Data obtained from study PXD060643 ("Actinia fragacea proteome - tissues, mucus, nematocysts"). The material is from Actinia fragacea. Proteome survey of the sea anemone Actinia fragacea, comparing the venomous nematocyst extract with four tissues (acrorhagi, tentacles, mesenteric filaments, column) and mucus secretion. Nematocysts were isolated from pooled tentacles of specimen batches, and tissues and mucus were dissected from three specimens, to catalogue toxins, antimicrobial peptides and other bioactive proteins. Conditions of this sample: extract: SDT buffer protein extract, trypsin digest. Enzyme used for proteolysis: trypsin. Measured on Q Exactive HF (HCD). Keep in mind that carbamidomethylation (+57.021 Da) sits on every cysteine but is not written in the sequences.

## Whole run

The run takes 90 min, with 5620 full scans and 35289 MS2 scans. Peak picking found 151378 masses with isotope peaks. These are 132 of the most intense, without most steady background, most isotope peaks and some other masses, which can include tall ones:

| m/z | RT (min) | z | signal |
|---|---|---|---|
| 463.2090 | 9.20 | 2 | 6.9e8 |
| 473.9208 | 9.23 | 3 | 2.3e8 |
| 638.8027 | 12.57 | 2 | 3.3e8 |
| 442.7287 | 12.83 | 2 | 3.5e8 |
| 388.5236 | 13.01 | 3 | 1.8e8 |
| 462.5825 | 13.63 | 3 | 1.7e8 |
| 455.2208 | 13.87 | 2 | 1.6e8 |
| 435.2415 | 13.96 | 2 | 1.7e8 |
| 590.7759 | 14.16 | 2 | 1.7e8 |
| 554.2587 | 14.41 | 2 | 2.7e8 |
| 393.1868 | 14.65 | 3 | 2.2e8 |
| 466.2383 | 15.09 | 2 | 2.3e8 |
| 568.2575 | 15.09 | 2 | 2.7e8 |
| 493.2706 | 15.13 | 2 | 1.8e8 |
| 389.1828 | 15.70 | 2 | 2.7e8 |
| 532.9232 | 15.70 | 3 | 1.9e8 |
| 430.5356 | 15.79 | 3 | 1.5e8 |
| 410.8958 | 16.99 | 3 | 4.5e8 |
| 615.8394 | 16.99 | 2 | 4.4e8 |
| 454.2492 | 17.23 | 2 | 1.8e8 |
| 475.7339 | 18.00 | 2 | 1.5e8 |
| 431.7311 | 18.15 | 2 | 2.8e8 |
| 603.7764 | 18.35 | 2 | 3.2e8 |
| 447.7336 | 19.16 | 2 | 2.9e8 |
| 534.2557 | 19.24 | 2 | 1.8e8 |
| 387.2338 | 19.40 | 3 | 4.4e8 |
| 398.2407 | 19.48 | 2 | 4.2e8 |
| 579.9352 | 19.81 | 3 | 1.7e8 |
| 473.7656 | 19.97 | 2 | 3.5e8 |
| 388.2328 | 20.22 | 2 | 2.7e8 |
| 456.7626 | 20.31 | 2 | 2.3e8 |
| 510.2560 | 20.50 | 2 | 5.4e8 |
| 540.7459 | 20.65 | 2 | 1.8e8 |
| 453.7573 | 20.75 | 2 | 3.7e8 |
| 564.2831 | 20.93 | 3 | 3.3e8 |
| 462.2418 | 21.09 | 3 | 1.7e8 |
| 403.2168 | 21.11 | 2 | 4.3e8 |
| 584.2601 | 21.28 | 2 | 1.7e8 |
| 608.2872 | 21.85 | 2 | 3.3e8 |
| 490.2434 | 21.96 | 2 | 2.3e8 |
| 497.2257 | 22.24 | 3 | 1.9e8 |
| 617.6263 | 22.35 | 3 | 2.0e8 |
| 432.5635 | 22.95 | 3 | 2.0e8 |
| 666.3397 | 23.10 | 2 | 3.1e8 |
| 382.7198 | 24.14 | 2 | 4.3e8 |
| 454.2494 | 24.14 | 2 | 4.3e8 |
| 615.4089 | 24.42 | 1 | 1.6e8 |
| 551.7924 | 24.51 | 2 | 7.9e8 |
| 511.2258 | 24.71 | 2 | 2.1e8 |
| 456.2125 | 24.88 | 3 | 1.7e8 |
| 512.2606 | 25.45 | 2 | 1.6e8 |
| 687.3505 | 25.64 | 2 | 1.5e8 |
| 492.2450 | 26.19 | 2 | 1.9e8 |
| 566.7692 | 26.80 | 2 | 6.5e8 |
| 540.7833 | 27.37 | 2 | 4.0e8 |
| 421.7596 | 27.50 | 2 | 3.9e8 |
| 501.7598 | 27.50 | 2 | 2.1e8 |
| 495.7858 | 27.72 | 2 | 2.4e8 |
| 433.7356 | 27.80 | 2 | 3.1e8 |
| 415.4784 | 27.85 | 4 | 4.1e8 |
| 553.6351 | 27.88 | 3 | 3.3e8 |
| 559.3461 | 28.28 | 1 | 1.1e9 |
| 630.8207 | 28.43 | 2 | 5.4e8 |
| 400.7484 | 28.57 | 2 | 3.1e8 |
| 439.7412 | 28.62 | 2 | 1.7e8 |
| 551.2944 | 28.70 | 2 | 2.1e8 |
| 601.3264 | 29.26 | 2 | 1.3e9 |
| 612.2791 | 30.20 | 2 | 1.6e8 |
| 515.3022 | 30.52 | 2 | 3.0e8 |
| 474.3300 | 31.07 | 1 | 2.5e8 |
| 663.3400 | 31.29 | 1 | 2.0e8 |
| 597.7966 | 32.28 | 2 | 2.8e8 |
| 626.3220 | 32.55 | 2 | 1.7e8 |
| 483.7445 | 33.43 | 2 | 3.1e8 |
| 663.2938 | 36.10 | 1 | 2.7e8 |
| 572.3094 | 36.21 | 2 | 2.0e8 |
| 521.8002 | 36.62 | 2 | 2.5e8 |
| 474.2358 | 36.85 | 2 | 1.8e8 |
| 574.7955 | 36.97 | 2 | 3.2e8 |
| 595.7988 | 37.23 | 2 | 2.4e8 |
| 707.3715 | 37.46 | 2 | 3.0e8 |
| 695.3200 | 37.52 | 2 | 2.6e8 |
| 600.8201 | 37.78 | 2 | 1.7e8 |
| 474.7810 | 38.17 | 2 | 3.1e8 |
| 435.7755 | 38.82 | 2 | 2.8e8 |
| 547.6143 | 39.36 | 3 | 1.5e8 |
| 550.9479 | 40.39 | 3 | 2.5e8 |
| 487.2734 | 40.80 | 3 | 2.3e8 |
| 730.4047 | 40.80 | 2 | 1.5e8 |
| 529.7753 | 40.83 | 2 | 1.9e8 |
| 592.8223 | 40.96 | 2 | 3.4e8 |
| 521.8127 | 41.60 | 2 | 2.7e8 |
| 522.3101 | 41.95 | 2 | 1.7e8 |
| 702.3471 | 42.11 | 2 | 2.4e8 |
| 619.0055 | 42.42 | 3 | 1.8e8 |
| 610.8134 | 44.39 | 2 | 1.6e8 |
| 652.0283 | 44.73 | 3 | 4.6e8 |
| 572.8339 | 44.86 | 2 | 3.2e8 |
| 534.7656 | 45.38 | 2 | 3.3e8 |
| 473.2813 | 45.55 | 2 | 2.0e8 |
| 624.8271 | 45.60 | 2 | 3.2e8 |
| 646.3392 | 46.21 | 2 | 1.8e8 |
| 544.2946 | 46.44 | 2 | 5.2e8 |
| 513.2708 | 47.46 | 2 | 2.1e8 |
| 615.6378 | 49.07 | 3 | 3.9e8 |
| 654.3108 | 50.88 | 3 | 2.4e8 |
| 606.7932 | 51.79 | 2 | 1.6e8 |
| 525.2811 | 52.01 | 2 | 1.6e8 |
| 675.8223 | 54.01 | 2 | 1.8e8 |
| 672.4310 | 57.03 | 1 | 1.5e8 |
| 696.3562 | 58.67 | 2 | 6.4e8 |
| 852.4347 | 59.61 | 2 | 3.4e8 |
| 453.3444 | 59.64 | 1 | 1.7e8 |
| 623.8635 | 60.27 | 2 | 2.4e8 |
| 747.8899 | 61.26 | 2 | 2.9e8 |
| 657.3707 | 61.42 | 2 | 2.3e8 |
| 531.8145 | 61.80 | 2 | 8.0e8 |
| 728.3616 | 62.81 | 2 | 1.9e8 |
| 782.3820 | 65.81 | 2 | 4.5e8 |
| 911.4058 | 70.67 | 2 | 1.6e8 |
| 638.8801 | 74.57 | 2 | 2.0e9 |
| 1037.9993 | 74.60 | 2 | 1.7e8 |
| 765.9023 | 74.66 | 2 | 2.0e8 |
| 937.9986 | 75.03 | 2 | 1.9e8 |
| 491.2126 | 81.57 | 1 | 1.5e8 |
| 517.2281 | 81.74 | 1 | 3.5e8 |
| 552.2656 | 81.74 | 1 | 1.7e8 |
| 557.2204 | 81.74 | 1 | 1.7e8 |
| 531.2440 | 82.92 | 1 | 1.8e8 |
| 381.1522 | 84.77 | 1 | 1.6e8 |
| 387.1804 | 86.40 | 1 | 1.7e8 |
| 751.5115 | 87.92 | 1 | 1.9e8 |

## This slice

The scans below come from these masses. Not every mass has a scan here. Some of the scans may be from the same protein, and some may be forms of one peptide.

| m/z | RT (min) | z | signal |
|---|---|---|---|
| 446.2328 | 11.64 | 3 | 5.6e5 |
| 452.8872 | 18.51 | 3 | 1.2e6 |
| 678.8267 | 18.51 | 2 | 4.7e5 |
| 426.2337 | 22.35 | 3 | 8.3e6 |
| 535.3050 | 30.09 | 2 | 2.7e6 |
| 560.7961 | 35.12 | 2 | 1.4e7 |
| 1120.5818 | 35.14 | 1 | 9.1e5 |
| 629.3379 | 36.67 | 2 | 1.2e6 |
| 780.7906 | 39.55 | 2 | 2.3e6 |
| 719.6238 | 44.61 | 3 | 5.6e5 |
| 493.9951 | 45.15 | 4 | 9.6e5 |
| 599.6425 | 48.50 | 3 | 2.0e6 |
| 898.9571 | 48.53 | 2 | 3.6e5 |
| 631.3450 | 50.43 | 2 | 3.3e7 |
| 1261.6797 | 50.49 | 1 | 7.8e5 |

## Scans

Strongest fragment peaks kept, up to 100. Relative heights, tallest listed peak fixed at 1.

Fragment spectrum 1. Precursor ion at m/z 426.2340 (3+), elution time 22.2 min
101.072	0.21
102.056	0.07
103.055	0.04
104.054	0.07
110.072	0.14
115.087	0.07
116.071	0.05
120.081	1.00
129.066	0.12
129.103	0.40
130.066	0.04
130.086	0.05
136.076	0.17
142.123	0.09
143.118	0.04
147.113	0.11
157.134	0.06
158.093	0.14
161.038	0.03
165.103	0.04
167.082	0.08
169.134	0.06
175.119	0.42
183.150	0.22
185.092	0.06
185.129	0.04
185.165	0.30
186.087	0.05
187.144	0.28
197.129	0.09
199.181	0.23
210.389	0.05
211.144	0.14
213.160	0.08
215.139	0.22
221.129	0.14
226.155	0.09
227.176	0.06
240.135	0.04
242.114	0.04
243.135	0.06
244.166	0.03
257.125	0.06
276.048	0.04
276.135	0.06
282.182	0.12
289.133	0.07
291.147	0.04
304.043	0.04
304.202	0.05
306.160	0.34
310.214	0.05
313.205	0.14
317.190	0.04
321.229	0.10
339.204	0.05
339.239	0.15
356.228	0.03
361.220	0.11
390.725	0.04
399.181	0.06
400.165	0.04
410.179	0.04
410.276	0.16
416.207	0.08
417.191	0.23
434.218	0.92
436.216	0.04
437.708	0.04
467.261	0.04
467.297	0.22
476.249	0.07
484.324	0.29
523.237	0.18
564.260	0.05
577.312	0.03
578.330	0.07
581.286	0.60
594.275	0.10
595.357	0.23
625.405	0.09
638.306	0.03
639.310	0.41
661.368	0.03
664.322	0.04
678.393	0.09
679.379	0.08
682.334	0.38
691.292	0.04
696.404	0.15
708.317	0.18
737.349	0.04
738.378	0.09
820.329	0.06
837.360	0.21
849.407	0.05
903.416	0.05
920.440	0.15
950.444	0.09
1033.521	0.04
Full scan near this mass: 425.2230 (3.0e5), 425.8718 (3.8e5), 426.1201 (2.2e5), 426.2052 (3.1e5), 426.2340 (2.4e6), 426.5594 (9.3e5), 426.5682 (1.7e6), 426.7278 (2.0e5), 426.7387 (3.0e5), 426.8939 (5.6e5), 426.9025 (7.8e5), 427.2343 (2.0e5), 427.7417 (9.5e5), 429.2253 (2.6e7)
Likeliest peptide: KPLAGQTFQMR
Probability correct: 0.99
From: Four and a half LIM domains protein 2-like (LOC116299766, A0A6P8IAU5, Actinia tenebrosa)
What each peak is: 101.07 immonium Q, 104.05 immonium M, 120.08 immonium F, 129.07 int. AG, 157.13 int. LA-CO, 158.09 y1-NH3, 175.12 y1, 183.15 int. PL-CO, 185.13 int. LA, 186.09 int. GQ, 197.13 b4-NH3²⁺, 211.14 int. PL, 226.16 b2, 257.13 int. AGQ, 276.14 int. FQ, 282.18 int. PLA, 289.13 y2-NH3, 291.15 y4²⁺, 306.16 y2, 321.23 b3-H2O, 339.20 int. PLAG, 339.24 b3, 410.28 b4, 416.21 y3-H2O, 417.19 y3-NH3, 434.22 y3, 467.26 int. PLAGQ, 467.30 b5, 564.26 y4-NH3, 578.33 b6-NH3, 581.29 y4, 595.36 b6, 664.32 y5-H2O, 678.39 b7-H2O, 679.38 b7-NH3, 682.33 y5, 696.40 b7, 849.41 y7-H2O, 920.44 y8-H2O, 1033.52 y9-H2O

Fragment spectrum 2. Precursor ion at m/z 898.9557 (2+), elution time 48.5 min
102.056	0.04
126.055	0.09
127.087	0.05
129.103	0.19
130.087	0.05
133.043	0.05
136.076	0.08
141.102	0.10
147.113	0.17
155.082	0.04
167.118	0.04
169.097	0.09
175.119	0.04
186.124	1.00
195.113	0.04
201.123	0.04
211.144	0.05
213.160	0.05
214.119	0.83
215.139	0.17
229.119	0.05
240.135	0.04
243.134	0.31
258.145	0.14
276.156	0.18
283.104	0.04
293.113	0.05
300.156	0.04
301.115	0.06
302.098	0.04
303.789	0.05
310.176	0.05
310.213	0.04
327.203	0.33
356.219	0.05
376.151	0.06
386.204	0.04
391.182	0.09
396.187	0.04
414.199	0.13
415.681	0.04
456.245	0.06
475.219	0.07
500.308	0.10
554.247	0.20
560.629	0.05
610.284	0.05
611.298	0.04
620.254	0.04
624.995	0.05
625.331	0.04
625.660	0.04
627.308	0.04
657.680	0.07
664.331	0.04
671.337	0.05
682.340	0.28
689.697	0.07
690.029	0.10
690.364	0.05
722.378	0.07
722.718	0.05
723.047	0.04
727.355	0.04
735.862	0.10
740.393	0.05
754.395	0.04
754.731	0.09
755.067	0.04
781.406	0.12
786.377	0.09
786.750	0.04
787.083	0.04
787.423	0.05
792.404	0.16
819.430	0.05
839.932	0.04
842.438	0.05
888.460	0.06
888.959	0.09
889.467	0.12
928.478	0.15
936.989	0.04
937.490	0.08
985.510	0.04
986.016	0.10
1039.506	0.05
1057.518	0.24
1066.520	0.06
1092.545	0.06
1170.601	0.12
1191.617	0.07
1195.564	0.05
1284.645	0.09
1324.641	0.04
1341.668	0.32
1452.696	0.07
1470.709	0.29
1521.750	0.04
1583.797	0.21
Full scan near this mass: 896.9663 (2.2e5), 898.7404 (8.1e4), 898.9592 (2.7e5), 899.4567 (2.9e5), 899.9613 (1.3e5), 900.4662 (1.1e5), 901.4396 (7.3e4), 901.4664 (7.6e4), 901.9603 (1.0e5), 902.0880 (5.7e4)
Likeliest peptide: NVLEGNIEFVKYDEK
Probability correct: 0.99
From: Four and a half LIM domains protein 2-like (LOC116299766, A0A6P8IAU5, Actinia tenebrosa)
What each peak is: 102.06 immonium E, 129.10 y1-H2O, 130.09 y1-NH3, 136.08 immonium Y, 147.11 y1, 186.12 a2, 213.16 int. VL, 214.12 b2, 215.14 int. LE-CO, 243.13 int. LE, 258.15 y2-H2O, 276.16 y2, 283.10 int. EGN-H2O, 300.16 int. LEG, 301.12 int. EGN, 310.18 b3-NH3, 327.20 b3, 391.18 y3, 414.20 int. LEGN, 456.25 b4, 554.25 y4, 610.28 b6-NH3, 627.31 b6, 664.33 y5-H2O, 671.34 y11²⁺, 682.34 y5, 722.38 b7-H2O, 735.86 y12²⁺, 740.39 b7, 781.41 y6, 792.40 y13²⁺, 928.48 y7, 1039.51 y8-H2O, 1057.52 y8, 1170.60 y9, 1284.65 y10, 1324.64 y11-NH3, 1341.67 y11, 1452.70 y12-H2O, 1470.71 y12, 1521.75 b13, 1583.80 y13

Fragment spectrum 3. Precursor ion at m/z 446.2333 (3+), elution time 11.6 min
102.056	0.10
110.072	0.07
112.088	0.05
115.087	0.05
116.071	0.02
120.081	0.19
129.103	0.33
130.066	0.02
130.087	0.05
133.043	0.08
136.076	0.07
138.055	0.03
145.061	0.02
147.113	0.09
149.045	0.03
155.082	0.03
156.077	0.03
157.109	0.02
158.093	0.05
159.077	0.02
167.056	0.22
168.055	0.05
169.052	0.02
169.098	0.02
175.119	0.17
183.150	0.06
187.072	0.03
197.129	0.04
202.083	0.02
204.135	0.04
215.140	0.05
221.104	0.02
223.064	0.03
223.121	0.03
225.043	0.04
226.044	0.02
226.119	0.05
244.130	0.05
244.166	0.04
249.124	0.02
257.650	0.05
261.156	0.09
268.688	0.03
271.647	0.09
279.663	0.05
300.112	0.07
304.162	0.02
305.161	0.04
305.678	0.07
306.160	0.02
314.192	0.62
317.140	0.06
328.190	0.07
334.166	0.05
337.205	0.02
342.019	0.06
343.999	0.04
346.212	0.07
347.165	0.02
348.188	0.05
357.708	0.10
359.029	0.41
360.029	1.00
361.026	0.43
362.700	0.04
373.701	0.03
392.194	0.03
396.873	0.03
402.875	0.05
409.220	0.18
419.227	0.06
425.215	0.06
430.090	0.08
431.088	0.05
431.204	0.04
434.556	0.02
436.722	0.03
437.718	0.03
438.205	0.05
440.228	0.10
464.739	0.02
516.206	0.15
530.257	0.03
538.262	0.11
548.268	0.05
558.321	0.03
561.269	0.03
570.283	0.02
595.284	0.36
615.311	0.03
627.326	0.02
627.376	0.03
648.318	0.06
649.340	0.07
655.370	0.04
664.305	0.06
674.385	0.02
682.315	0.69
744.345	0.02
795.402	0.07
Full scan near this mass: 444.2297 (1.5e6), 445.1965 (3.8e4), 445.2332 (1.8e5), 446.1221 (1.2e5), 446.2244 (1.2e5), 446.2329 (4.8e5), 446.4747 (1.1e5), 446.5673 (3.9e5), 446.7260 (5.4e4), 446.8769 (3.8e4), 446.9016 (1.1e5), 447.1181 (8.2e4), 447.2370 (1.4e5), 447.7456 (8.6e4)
Likeliest peptide: CRKPLSGESFR
Probability correct: 0.99
From: Four and a half LIM domains protein 2-like (LOC116299766, A0A6P8IAU5, Actinia tenebrosa)
What each peak is: 102.06 immonium E, 112.09 immonium R-NH3, 120.08 immonium F, 133.04 a1, 157.11 y1-H2O, 158.09 y1-NH3, 175.12 y1, 223.12 b3²⁺, 271.65 b4²⁺, 300.11 b2-NH3, 305.16 y2-NH3, 317.14 b2, 328.19 b5²⁺, 362.70 b6-H2O²⁺, 392.19 y3-NH3, 409.22 y3, 440.23 p-H2O³⁺, 464.74 b8²⁺, 538.26 y4, 595.28 y5, 627.38 a5, 655.37 b5, 664.31 y6-H2O, 682.32 y6, 795.40 y7

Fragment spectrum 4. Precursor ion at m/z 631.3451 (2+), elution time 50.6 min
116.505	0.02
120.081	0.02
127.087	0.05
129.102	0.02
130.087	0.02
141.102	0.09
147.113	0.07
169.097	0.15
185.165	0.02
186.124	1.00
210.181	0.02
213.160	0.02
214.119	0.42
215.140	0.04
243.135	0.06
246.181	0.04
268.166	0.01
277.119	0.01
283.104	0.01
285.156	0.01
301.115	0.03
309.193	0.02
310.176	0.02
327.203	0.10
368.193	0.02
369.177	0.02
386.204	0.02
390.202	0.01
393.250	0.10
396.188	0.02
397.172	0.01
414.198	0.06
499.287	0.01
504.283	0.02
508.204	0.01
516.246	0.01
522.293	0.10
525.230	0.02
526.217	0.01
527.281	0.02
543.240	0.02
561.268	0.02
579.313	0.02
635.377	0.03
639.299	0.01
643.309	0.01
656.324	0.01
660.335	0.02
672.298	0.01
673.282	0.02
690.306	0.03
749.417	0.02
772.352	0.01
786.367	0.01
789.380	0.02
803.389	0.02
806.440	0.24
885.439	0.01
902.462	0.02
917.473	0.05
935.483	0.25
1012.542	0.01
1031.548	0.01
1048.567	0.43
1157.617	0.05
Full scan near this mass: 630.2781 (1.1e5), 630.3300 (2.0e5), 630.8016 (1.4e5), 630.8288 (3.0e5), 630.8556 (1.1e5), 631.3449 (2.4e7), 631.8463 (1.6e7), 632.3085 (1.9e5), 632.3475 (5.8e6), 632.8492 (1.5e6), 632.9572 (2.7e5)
Relative to scan 2, the neutral mass is about 535.22 Da lighter. The peaks in common include scan 2's b2, b3 and y1. Shifted by that mass: that scan's y6 to 246.18 (y2 here), y7 to 393.25 (y3 here), y8 to 522.29 (y4 here), y9 to 635.38 (y5 here), y10 to 749.42 (y6 here).
Likeliest peptide: NVLEGNIEFVK
Probability correct: 0.99
From: Four and a half LIM domains protein 2-like (LOC116299766, A0A6P8IAU5, Actinia tenebrosa)
What each peak is: 120.08 immonium F, 129.10 y1-H2O, 130.09 y1-NH3, 147.11 y1, 185.17 int. VL-CO, 186.12 a2, 213.16 int. VL, 214.12 b2, 215.14 int. LE-CO, 243.14 int. LE, 246.18 y2, 277.12 int. EF, 283.10 int. EGN-H2O, 285.16 int. GNI, 301.12 int. EGN, 309.19 b3-H2O, 310.18 b3-NH3, 327.20 b3, 390.20 int. IEF, 393.25 y3, 414.20 int. LEGN, 504.28 y4-H2O, 522.29 y4, 635.38 y5, 749.42 y6, 806.44 y7, 917.47 y8-H2O, 935.48 y8, 1031.55 y9-NH3, 1048.57 y9

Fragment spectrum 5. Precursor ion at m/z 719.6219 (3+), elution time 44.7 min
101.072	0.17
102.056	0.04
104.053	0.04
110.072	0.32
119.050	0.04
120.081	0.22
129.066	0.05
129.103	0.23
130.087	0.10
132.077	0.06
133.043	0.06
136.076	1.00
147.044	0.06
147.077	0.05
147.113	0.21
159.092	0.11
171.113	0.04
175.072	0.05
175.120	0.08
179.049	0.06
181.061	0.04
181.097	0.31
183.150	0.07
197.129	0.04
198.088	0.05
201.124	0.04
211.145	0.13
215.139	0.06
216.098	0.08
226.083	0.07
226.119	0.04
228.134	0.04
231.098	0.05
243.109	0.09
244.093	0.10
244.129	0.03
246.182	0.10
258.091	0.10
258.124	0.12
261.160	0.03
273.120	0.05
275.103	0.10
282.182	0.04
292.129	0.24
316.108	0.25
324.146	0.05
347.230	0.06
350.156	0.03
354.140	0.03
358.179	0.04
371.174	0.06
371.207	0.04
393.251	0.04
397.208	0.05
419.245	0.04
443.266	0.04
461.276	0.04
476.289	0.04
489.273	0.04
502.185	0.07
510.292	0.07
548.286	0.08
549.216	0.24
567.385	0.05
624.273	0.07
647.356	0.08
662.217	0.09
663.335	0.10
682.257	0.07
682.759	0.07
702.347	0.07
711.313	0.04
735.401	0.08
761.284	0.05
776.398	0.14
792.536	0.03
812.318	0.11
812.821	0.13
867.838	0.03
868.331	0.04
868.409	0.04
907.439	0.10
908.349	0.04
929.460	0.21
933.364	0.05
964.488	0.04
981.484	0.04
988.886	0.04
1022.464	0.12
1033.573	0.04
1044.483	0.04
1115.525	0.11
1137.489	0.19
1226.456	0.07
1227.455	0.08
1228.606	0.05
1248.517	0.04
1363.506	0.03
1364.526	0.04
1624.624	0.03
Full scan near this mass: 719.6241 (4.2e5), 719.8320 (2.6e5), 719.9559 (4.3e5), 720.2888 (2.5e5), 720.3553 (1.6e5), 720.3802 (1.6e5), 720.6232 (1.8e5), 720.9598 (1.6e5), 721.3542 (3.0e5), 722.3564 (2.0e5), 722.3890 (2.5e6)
Likeliest peptide: YQNQPYHGTCFVCWHC
Probability correct: 0.99
From: Four and a half LIM domains protein 2-like (LOC116299766, A0A6P8IAU5, Actinia tenebrosa)
What each peak is: 101.07 immonium Q, 110.07 immonium H, 120.08 immonium F, 133.04 immonium C(cam), 136.08 immonium Y, 159.09 immonium W, 179.05 y1, 275.10 b2-NH3, 292.13 b2, 316.11 y2, 502.19 y3, 662.22 y4, 682.26 y10²⁺, 682.76 y10²⁺ isotope, 761.28 y5, 812.32 y12²⁺, 812.82 y12²⁺ isotope, 867.84 y13-NH3²⁺, 908.35 y6, 933.36 y14²⁺, 988.89 y15-NH3²⁺, 1226.46 y9, 1227.46 y9 isotope, 1363.51 y10

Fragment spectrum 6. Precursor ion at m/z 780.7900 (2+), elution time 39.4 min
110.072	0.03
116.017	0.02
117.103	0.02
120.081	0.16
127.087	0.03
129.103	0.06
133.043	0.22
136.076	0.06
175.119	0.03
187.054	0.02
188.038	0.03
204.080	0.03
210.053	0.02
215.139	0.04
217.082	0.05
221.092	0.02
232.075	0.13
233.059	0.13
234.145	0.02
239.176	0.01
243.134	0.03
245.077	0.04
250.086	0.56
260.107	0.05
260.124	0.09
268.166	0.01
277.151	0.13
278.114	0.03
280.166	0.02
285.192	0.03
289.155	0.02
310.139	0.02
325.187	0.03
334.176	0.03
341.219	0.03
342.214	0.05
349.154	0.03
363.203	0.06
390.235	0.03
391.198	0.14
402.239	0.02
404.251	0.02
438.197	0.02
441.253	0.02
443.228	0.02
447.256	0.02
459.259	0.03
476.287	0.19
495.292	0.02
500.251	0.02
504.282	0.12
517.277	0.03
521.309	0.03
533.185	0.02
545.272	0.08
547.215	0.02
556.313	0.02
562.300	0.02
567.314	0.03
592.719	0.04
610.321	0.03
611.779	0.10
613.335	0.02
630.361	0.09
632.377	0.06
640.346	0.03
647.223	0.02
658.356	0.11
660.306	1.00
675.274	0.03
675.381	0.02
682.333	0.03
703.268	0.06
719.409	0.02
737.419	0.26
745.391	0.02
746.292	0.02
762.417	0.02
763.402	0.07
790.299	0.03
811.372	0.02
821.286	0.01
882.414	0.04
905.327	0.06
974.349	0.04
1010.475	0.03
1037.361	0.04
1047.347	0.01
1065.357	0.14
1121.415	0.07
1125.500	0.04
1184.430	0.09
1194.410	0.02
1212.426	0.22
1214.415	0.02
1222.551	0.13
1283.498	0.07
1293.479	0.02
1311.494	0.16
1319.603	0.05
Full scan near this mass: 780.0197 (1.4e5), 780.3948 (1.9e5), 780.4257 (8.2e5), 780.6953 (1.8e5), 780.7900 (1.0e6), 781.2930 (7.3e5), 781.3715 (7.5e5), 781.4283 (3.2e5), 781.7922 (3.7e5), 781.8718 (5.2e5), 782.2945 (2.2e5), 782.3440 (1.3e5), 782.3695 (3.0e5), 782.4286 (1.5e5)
Likeliest peptide: DEGTYHSDCFVCA
Probability correct: 0.99
From: Four and a half LIM domains protein 2-like (LOC116299766, A0A6P8IAU5, Actinia tenebrosa)
What each peak is: 110.07 immonium H, 120.08 immonium F, 133.04 immonium C(cam), 136.08 immonium Y, 217.08 a2, 232.08 y2-H2O, 245.08 b2, 250.09 y2, 349.15 y3, 533.19 b9²⁺, 675.27 a6, 703.27 b6, 790.30 b7, 905.33 b8, 1037.36 a9, 1047.35 b9-H2O, 1065.36 b9, 1184.43 a10, 1194.41 b10-H2O, 1212.43 b10, 1283.50 a11, 1293.48 b11-H2O, 1311.49 b11

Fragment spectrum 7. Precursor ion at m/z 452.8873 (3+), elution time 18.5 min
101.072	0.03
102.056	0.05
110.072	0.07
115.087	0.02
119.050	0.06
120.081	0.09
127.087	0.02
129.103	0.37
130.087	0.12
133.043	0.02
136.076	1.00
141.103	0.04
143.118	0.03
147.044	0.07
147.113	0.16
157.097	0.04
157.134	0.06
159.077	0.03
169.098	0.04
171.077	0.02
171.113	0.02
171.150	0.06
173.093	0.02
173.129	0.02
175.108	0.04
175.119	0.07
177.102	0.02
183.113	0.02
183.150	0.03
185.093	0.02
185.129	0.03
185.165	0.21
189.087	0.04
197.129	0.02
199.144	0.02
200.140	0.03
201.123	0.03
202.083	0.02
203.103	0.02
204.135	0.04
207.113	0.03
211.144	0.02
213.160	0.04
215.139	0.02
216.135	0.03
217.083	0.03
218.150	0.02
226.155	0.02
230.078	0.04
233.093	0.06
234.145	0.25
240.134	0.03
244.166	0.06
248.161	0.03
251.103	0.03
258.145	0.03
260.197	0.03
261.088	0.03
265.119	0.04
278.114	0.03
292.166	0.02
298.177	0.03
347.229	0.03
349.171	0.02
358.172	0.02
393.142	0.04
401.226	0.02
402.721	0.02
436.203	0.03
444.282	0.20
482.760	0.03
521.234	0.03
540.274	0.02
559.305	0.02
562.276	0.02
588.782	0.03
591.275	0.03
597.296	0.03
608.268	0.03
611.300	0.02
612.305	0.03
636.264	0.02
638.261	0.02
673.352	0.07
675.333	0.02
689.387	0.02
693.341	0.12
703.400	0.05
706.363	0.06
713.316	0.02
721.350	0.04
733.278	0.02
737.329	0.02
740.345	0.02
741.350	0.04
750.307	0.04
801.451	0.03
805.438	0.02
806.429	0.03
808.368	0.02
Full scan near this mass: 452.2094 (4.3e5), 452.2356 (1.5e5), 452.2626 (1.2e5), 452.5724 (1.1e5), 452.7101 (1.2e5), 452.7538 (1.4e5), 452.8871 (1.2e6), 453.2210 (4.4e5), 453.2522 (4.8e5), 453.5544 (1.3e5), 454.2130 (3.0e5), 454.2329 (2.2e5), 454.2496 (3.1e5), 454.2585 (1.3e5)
Likeliest peptide: YNDYKNDPLSK
Probability correct: 0.99
From: Nck-associated protein 1 homolog isoform X2 (LOC116294716, A0A6P8I037, Actinia tenebrosa)
What each peak is: 129.10 y1-H2O, 130.09 y1-NH3, 136.08 immonium Y, 147.11 y1, 216.14 y2-H2O, 234.15 y2, 261.09 b2-NH3, 278.11 b2, 298.18 int. PLS, 347.23 y3, 358.17 int. KND, 393.14 b3, 401.23 y7²⁺, 444.28 y4, 482.76 y8²⁺, 521.23 int. NDYK, 540.27 y9²⁺, 559.31 y5, 588.78 y10-NH3²⁺, 597.30 y10²⁺, 673.35 y6, 801.45 y7

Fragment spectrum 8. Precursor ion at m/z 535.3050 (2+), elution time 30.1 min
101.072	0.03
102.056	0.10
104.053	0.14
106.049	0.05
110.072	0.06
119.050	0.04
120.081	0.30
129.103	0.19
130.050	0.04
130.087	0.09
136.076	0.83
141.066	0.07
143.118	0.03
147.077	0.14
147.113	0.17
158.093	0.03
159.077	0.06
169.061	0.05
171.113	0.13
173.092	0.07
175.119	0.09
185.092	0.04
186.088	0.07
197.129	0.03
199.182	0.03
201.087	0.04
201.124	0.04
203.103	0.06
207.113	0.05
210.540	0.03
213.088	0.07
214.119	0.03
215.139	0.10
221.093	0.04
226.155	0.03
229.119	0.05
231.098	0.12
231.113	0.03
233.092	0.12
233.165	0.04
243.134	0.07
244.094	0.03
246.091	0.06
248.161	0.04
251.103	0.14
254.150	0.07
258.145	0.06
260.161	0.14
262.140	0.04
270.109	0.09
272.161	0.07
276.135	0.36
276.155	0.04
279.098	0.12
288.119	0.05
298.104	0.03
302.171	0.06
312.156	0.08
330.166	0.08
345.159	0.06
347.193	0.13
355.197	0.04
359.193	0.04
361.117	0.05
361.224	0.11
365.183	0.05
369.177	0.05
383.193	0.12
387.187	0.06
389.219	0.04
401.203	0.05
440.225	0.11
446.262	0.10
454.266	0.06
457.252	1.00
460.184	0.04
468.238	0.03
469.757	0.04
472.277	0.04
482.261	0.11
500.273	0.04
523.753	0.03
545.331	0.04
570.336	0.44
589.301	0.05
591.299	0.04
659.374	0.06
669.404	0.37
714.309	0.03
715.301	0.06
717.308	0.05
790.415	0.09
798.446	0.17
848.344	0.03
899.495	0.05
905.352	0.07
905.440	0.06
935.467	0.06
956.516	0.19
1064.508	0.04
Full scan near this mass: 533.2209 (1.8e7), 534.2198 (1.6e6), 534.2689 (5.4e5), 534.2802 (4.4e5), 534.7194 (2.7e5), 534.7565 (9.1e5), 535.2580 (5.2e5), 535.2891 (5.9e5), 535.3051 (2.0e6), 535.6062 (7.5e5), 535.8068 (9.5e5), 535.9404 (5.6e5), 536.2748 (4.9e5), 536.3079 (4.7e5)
Likeliest peptide: LGTEVIPGQR
Probability correct: 0.99
From: Nck-associated protein 1 homolog isoform X2 (LOC116294716, A0A6P8I037, Actinia tenebrosa)
What each peak is: 101.07 immonium Q, 102.06 immonium E, 143.12 a2, 158.09 y1-NH3, 171.11 b2, 175.12 y1, 254.15 b3-H2O, 270.11 int. GTE-H2O, 272.16 b3, 288.12 int. GTE, 312.16 int. TEV-H2O, 330.17 int. TEV, 383.19 b4-H2O, 387.19 int. GTEV, 401.20 b4, 440.23 y4-NH3, 457.25 y4, 469.76 y9-H2O²⁺, 472.28 a5, 482.26 b5-H2O, 500.27 b5, 570.34 y5, 669.40 y6, 798.45 y7, 899.50 y8, 956.52 y9

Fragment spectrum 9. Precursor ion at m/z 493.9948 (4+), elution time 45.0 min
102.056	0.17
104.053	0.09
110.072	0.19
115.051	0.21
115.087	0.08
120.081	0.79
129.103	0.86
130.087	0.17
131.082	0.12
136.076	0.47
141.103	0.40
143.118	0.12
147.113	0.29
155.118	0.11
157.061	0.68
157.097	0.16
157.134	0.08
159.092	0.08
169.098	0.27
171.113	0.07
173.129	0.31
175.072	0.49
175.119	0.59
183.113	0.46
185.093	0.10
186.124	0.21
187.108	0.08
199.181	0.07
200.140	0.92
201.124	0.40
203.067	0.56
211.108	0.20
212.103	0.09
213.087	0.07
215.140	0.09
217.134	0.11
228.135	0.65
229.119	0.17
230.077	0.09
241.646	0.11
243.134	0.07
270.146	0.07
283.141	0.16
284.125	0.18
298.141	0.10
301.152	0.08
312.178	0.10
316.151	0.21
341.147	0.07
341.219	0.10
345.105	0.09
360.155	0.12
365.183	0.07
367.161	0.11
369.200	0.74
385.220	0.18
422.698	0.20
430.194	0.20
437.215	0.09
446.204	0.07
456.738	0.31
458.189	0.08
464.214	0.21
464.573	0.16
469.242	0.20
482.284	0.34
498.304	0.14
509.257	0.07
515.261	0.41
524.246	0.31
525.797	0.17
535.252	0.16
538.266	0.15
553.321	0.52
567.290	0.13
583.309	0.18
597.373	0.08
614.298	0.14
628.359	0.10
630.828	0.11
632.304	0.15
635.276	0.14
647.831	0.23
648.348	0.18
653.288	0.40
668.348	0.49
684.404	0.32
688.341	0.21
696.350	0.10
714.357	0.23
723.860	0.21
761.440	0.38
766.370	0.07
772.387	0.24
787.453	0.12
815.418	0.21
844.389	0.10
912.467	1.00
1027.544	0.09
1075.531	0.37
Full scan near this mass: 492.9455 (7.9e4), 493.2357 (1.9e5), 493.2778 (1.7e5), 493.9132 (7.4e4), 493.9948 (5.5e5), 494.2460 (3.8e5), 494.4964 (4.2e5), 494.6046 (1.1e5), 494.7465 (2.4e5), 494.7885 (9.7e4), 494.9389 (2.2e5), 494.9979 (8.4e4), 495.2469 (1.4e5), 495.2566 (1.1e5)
Likeliest peptide: SDLNPADGKYPFDALGHR
Probability correct: 0.99
From: Nck-associated protein 1 homolog isoform X2 (LOC116294716, A0A6P8I037, Actinia tenebrosa)
What each peak is: 110.07 immonium H, 120.08 immonium F, 136.08 immonium Y, 175.07 a2, 175.12 y1, 203.07 b2, 241.65 y4²⁺, 283.14 int. NPA, 284.13 int. PAD, 298.14 b3-H2O, 301.15 int. DGK, 312.18 y2, 316.15 b3, 341.15 int. PADG, 360.16 int. PFD, 369.20 y3, 430.19 b4, 456.74 y8²⁺, 464.21 int. DGKY, 469.24 int. PADGK, 482.28 y4, 515.26 y14³⁺, 538.27 y9²⁺, 553.32 y5, 630.83 y11²⁺, 632.30 int. PADGKY, 668.35 y6, 688.34 y12²⁺, 723.86 y13²⁺, 772.39 y14²⁺, 815.42 y7, 912.47 y8, 1075.53 y9

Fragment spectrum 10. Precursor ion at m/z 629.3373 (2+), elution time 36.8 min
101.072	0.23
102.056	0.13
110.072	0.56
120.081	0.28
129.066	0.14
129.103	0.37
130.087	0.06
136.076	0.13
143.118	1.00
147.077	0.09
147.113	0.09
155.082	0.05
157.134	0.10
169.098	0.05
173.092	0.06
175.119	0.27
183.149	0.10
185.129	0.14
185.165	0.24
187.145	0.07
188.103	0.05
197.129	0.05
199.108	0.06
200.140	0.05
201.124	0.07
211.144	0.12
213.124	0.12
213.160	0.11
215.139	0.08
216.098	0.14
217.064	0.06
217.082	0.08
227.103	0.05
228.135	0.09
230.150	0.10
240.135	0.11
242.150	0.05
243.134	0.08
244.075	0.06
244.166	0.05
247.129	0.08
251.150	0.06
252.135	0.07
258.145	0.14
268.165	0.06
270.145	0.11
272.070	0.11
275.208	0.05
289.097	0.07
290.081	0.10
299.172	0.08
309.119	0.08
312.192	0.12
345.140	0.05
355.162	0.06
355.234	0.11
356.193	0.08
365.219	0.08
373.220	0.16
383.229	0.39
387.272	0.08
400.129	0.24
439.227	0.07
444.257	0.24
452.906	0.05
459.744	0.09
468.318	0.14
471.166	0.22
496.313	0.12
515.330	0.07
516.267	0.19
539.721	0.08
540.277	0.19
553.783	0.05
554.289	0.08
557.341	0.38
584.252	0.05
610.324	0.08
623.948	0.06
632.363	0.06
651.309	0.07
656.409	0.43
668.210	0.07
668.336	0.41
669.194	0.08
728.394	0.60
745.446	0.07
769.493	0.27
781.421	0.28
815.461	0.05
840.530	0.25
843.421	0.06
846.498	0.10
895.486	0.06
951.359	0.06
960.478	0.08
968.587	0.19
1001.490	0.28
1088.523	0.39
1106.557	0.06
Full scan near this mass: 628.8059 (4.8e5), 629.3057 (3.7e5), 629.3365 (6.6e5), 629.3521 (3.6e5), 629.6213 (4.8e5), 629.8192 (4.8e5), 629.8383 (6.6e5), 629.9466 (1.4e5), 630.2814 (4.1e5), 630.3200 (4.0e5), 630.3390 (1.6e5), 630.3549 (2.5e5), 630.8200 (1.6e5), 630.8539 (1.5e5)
Likeliest peptide: ECQALVLAPTR
Probability correct: 0.99
From: RNA helicase (LOC116293930, A0A6P8HNP3, Actinia tenebrosa)
What each peak is: 101.07 immonium Q, 102.06 a1, 175.12 y1, 252.14 int. APT-H2O, 270.15 int. APT, 272.07 b2-H2O, 290.08 b2, 356.19 y3-NH3, 373.22 y3, 383.23 int. LAPT, 400.13 b3-H2O, 444.26 y4, 471.17 b4-H2O, 557.34 y5, 584.25 b5-H2O, 656.41 y6, 769.49 y7, 840.53 y8, 968.59 y9
Probable co-eluting peptide: VIEKPAGEAFTLEDIKK, charge 3, m/z 630.02; its peaks: 147.11 y1, 213.16 b2, 275.21 y2, 632.36 y5, 745.45 y6, 846.50 y7, 895.49 b9

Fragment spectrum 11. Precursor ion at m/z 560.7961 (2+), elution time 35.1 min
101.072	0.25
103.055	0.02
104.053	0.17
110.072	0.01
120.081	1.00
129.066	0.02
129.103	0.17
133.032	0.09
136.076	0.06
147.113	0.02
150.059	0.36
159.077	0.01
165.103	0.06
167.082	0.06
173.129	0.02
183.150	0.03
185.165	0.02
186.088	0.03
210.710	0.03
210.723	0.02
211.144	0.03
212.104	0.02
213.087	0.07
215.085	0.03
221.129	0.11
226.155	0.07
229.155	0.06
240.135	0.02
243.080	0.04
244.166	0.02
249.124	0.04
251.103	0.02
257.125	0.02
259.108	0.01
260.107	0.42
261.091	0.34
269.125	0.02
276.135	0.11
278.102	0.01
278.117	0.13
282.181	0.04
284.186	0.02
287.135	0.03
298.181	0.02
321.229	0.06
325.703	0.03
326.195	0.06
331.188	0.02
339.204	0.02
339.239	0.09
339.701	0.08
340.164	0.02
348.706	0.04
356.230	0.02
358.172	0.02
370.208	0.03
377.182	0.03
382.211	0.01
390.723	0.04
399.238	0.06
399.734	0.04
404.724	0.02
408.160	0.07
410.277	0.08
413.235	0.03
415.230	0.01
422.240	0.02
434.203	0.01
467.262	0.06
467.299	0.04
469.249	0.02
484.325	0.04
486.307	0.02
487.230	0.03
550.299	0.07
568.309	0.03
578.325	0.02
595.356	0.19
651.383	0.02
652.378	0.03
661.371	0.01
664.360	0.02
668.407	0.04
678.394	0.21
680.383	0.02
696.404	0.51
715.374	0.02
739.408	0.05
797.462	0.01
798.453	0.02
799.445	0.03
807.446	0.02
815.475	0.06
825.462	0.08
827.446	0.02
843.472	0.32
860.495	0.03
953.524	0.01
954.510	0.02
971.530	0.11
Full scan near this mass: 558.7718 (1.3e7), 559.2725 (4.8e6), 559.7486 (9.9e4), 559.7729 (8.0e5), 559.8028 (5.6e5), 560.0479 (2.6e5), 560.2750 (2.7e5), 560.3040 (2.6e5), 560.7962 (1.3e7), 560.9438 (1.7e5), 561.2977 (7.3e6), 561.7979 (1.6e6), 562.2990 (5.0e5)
Compared with scan 1, this peptide measures about 156.10 Da lighter. The peaks in common include scan 1's b2, b3, b4, b5, b6 and b7. Shifted by that mass: scan 1's y2 to 150.06 (y1 here), y3 to 278.12 (y2 here).
Likeliest peptide: KPLAGQTFQM
Probability correct: 0.99
From: Four and a half LIM domains protein 2-like (LOC116299766, A0A6P8IAU5, Actinia tenebrosa)
What each peak is: 101.07 immonium Q, 104.05 immonium M, 120.08 immonium F, 129.07 int. AG, 150.06 y1, 183.15 int. PL-CO, 186.09 int. GQ, 211.14 int. PL, 221.13 int. TF-CO, 226.16 b2, 249.12 int. TF, 257.13 int. AGQ, 260.11 y2-H2O, 261.09 y2-NH3, 269.13 int. GQT-H2O, 276.14 int. FQ, 278.12 y2, 282.18 int. PLA, 287.14 int. GQT, 298.18 b6²⁺, 321.23 b3-H2O, 339.20 int. PLAG, 339.24 b3, 339.70 b7-H2O²⁺, 348.71 b7²⁺, 358.17 int. AGQT, 370.21 int. LAGQ, 377.18 int. QTF, 408.16 y3-NH3, 410.28 b4, 413.24 b8-H2O²⁺, 422.24 b8²⁺, 434.20 int. GQTF, 467.26 int. PLAGQ, 467.30 b5, 568.31 int. PLAGQT, 578.33 b6-NH3, 595.36 b6, 668.41 a7, 678.39 b7-H2O, 696.40 b7, 815.48 a8, 825.46 b8-H2O, 843.47 b8, 953.52 b9-H2O, 954.51 b9-NH3, 971.53 b9

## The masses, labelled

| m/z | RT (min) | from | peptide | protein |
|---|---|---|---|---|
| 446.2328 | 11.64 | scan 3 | CRKPLSGESFR | Four and a half LIM domains protein 2-like (A0A6P8IAU5) |
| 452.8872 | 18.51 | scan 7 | YNDYKNDPLSK | Nck-associated protein 1 homolog isoform X2 (A0A6P8I037) |
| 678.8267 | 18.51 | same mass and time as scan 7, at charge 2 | YNDYKNDPLSK | Nck-associated protein 1 homolog isoform X2 (A0A6P8I037) |
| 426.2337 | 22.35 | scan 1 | KPLAGQTFQMR | Four and a half LIM domains protein 2-like (A0A6P8IAU5) |
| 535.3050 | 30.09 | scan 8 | LGTEVIPGQR | Nck-associated protein 1 homolog isoform X2 (A0A6P8I037) |
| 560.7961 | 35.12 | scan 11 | KPLAGQTFQM | Four and a half LIM domains protein 2-like (A0A6P8IAU5) |
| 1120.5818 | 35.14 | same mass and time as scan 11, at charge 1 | KPLAGQTFQM | Four and a half LIM domains protein 2-like (A0A6P8IAU5) |
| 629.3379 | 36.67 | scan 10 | ECQALVLAPTR | RNA helicase (A0A6P8HNP3) |
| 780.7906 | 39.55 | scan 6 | DEGTYHSDCFVCA | Four and a half LIM domains protein 2-like (A0A6P8IAU5) |
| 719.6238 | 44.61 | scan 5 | YQNQPYHGTCFVCWHC | Four and a half LIM domains protein 2-like (A0A6P8IAU5) |
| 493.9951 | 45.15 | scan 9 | SDLNPADGKYPFDALGHR | Nck-associated protein 1 homolog isoform X2 (A0A6P8I037) |
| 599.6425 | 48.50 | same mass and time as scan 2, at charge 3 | NVLEGNIEFVKYDEK | Four and a half LIM domains protein 2-like (A0A6P8IAU5) |
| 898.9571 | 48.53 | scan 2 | NVLEGNIEFVKYDEK | Four and a half LIM domains protein 2-like (A0A6P8IAU5) |
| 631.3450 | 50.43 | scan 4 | NVLEGNIEFVK | Four and a half LIM domains protein 2-like (A0A6P8IAU5) |
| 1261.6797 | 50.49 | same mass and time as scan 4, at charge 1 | NVLEGNIEFVK | Four and a half LIM domains protein 2-like (A0A6P8IAU5) |

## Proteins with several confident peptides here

- Scans 1, 2, 3, 4, 5, 6 and 11: 7 peptides of Four and a half LIM domains protein 2-like (LOC116299766, A0A6P8IAU5, Actinia tenebrosa). These scans cover residues 19-34, 36-46, 81-93, 130-144 and 156-166 of its 180 residues.
- Scans 7, 8 and 9: 3 peptides of Nck-associated protein 1 homolog isoform X2 (LOC116294716, A0A6P8I037, Actinia tenebrosa). These scans cover residues 1136-1145, 1329-1339 and 1356-1373 of its 1436 residues.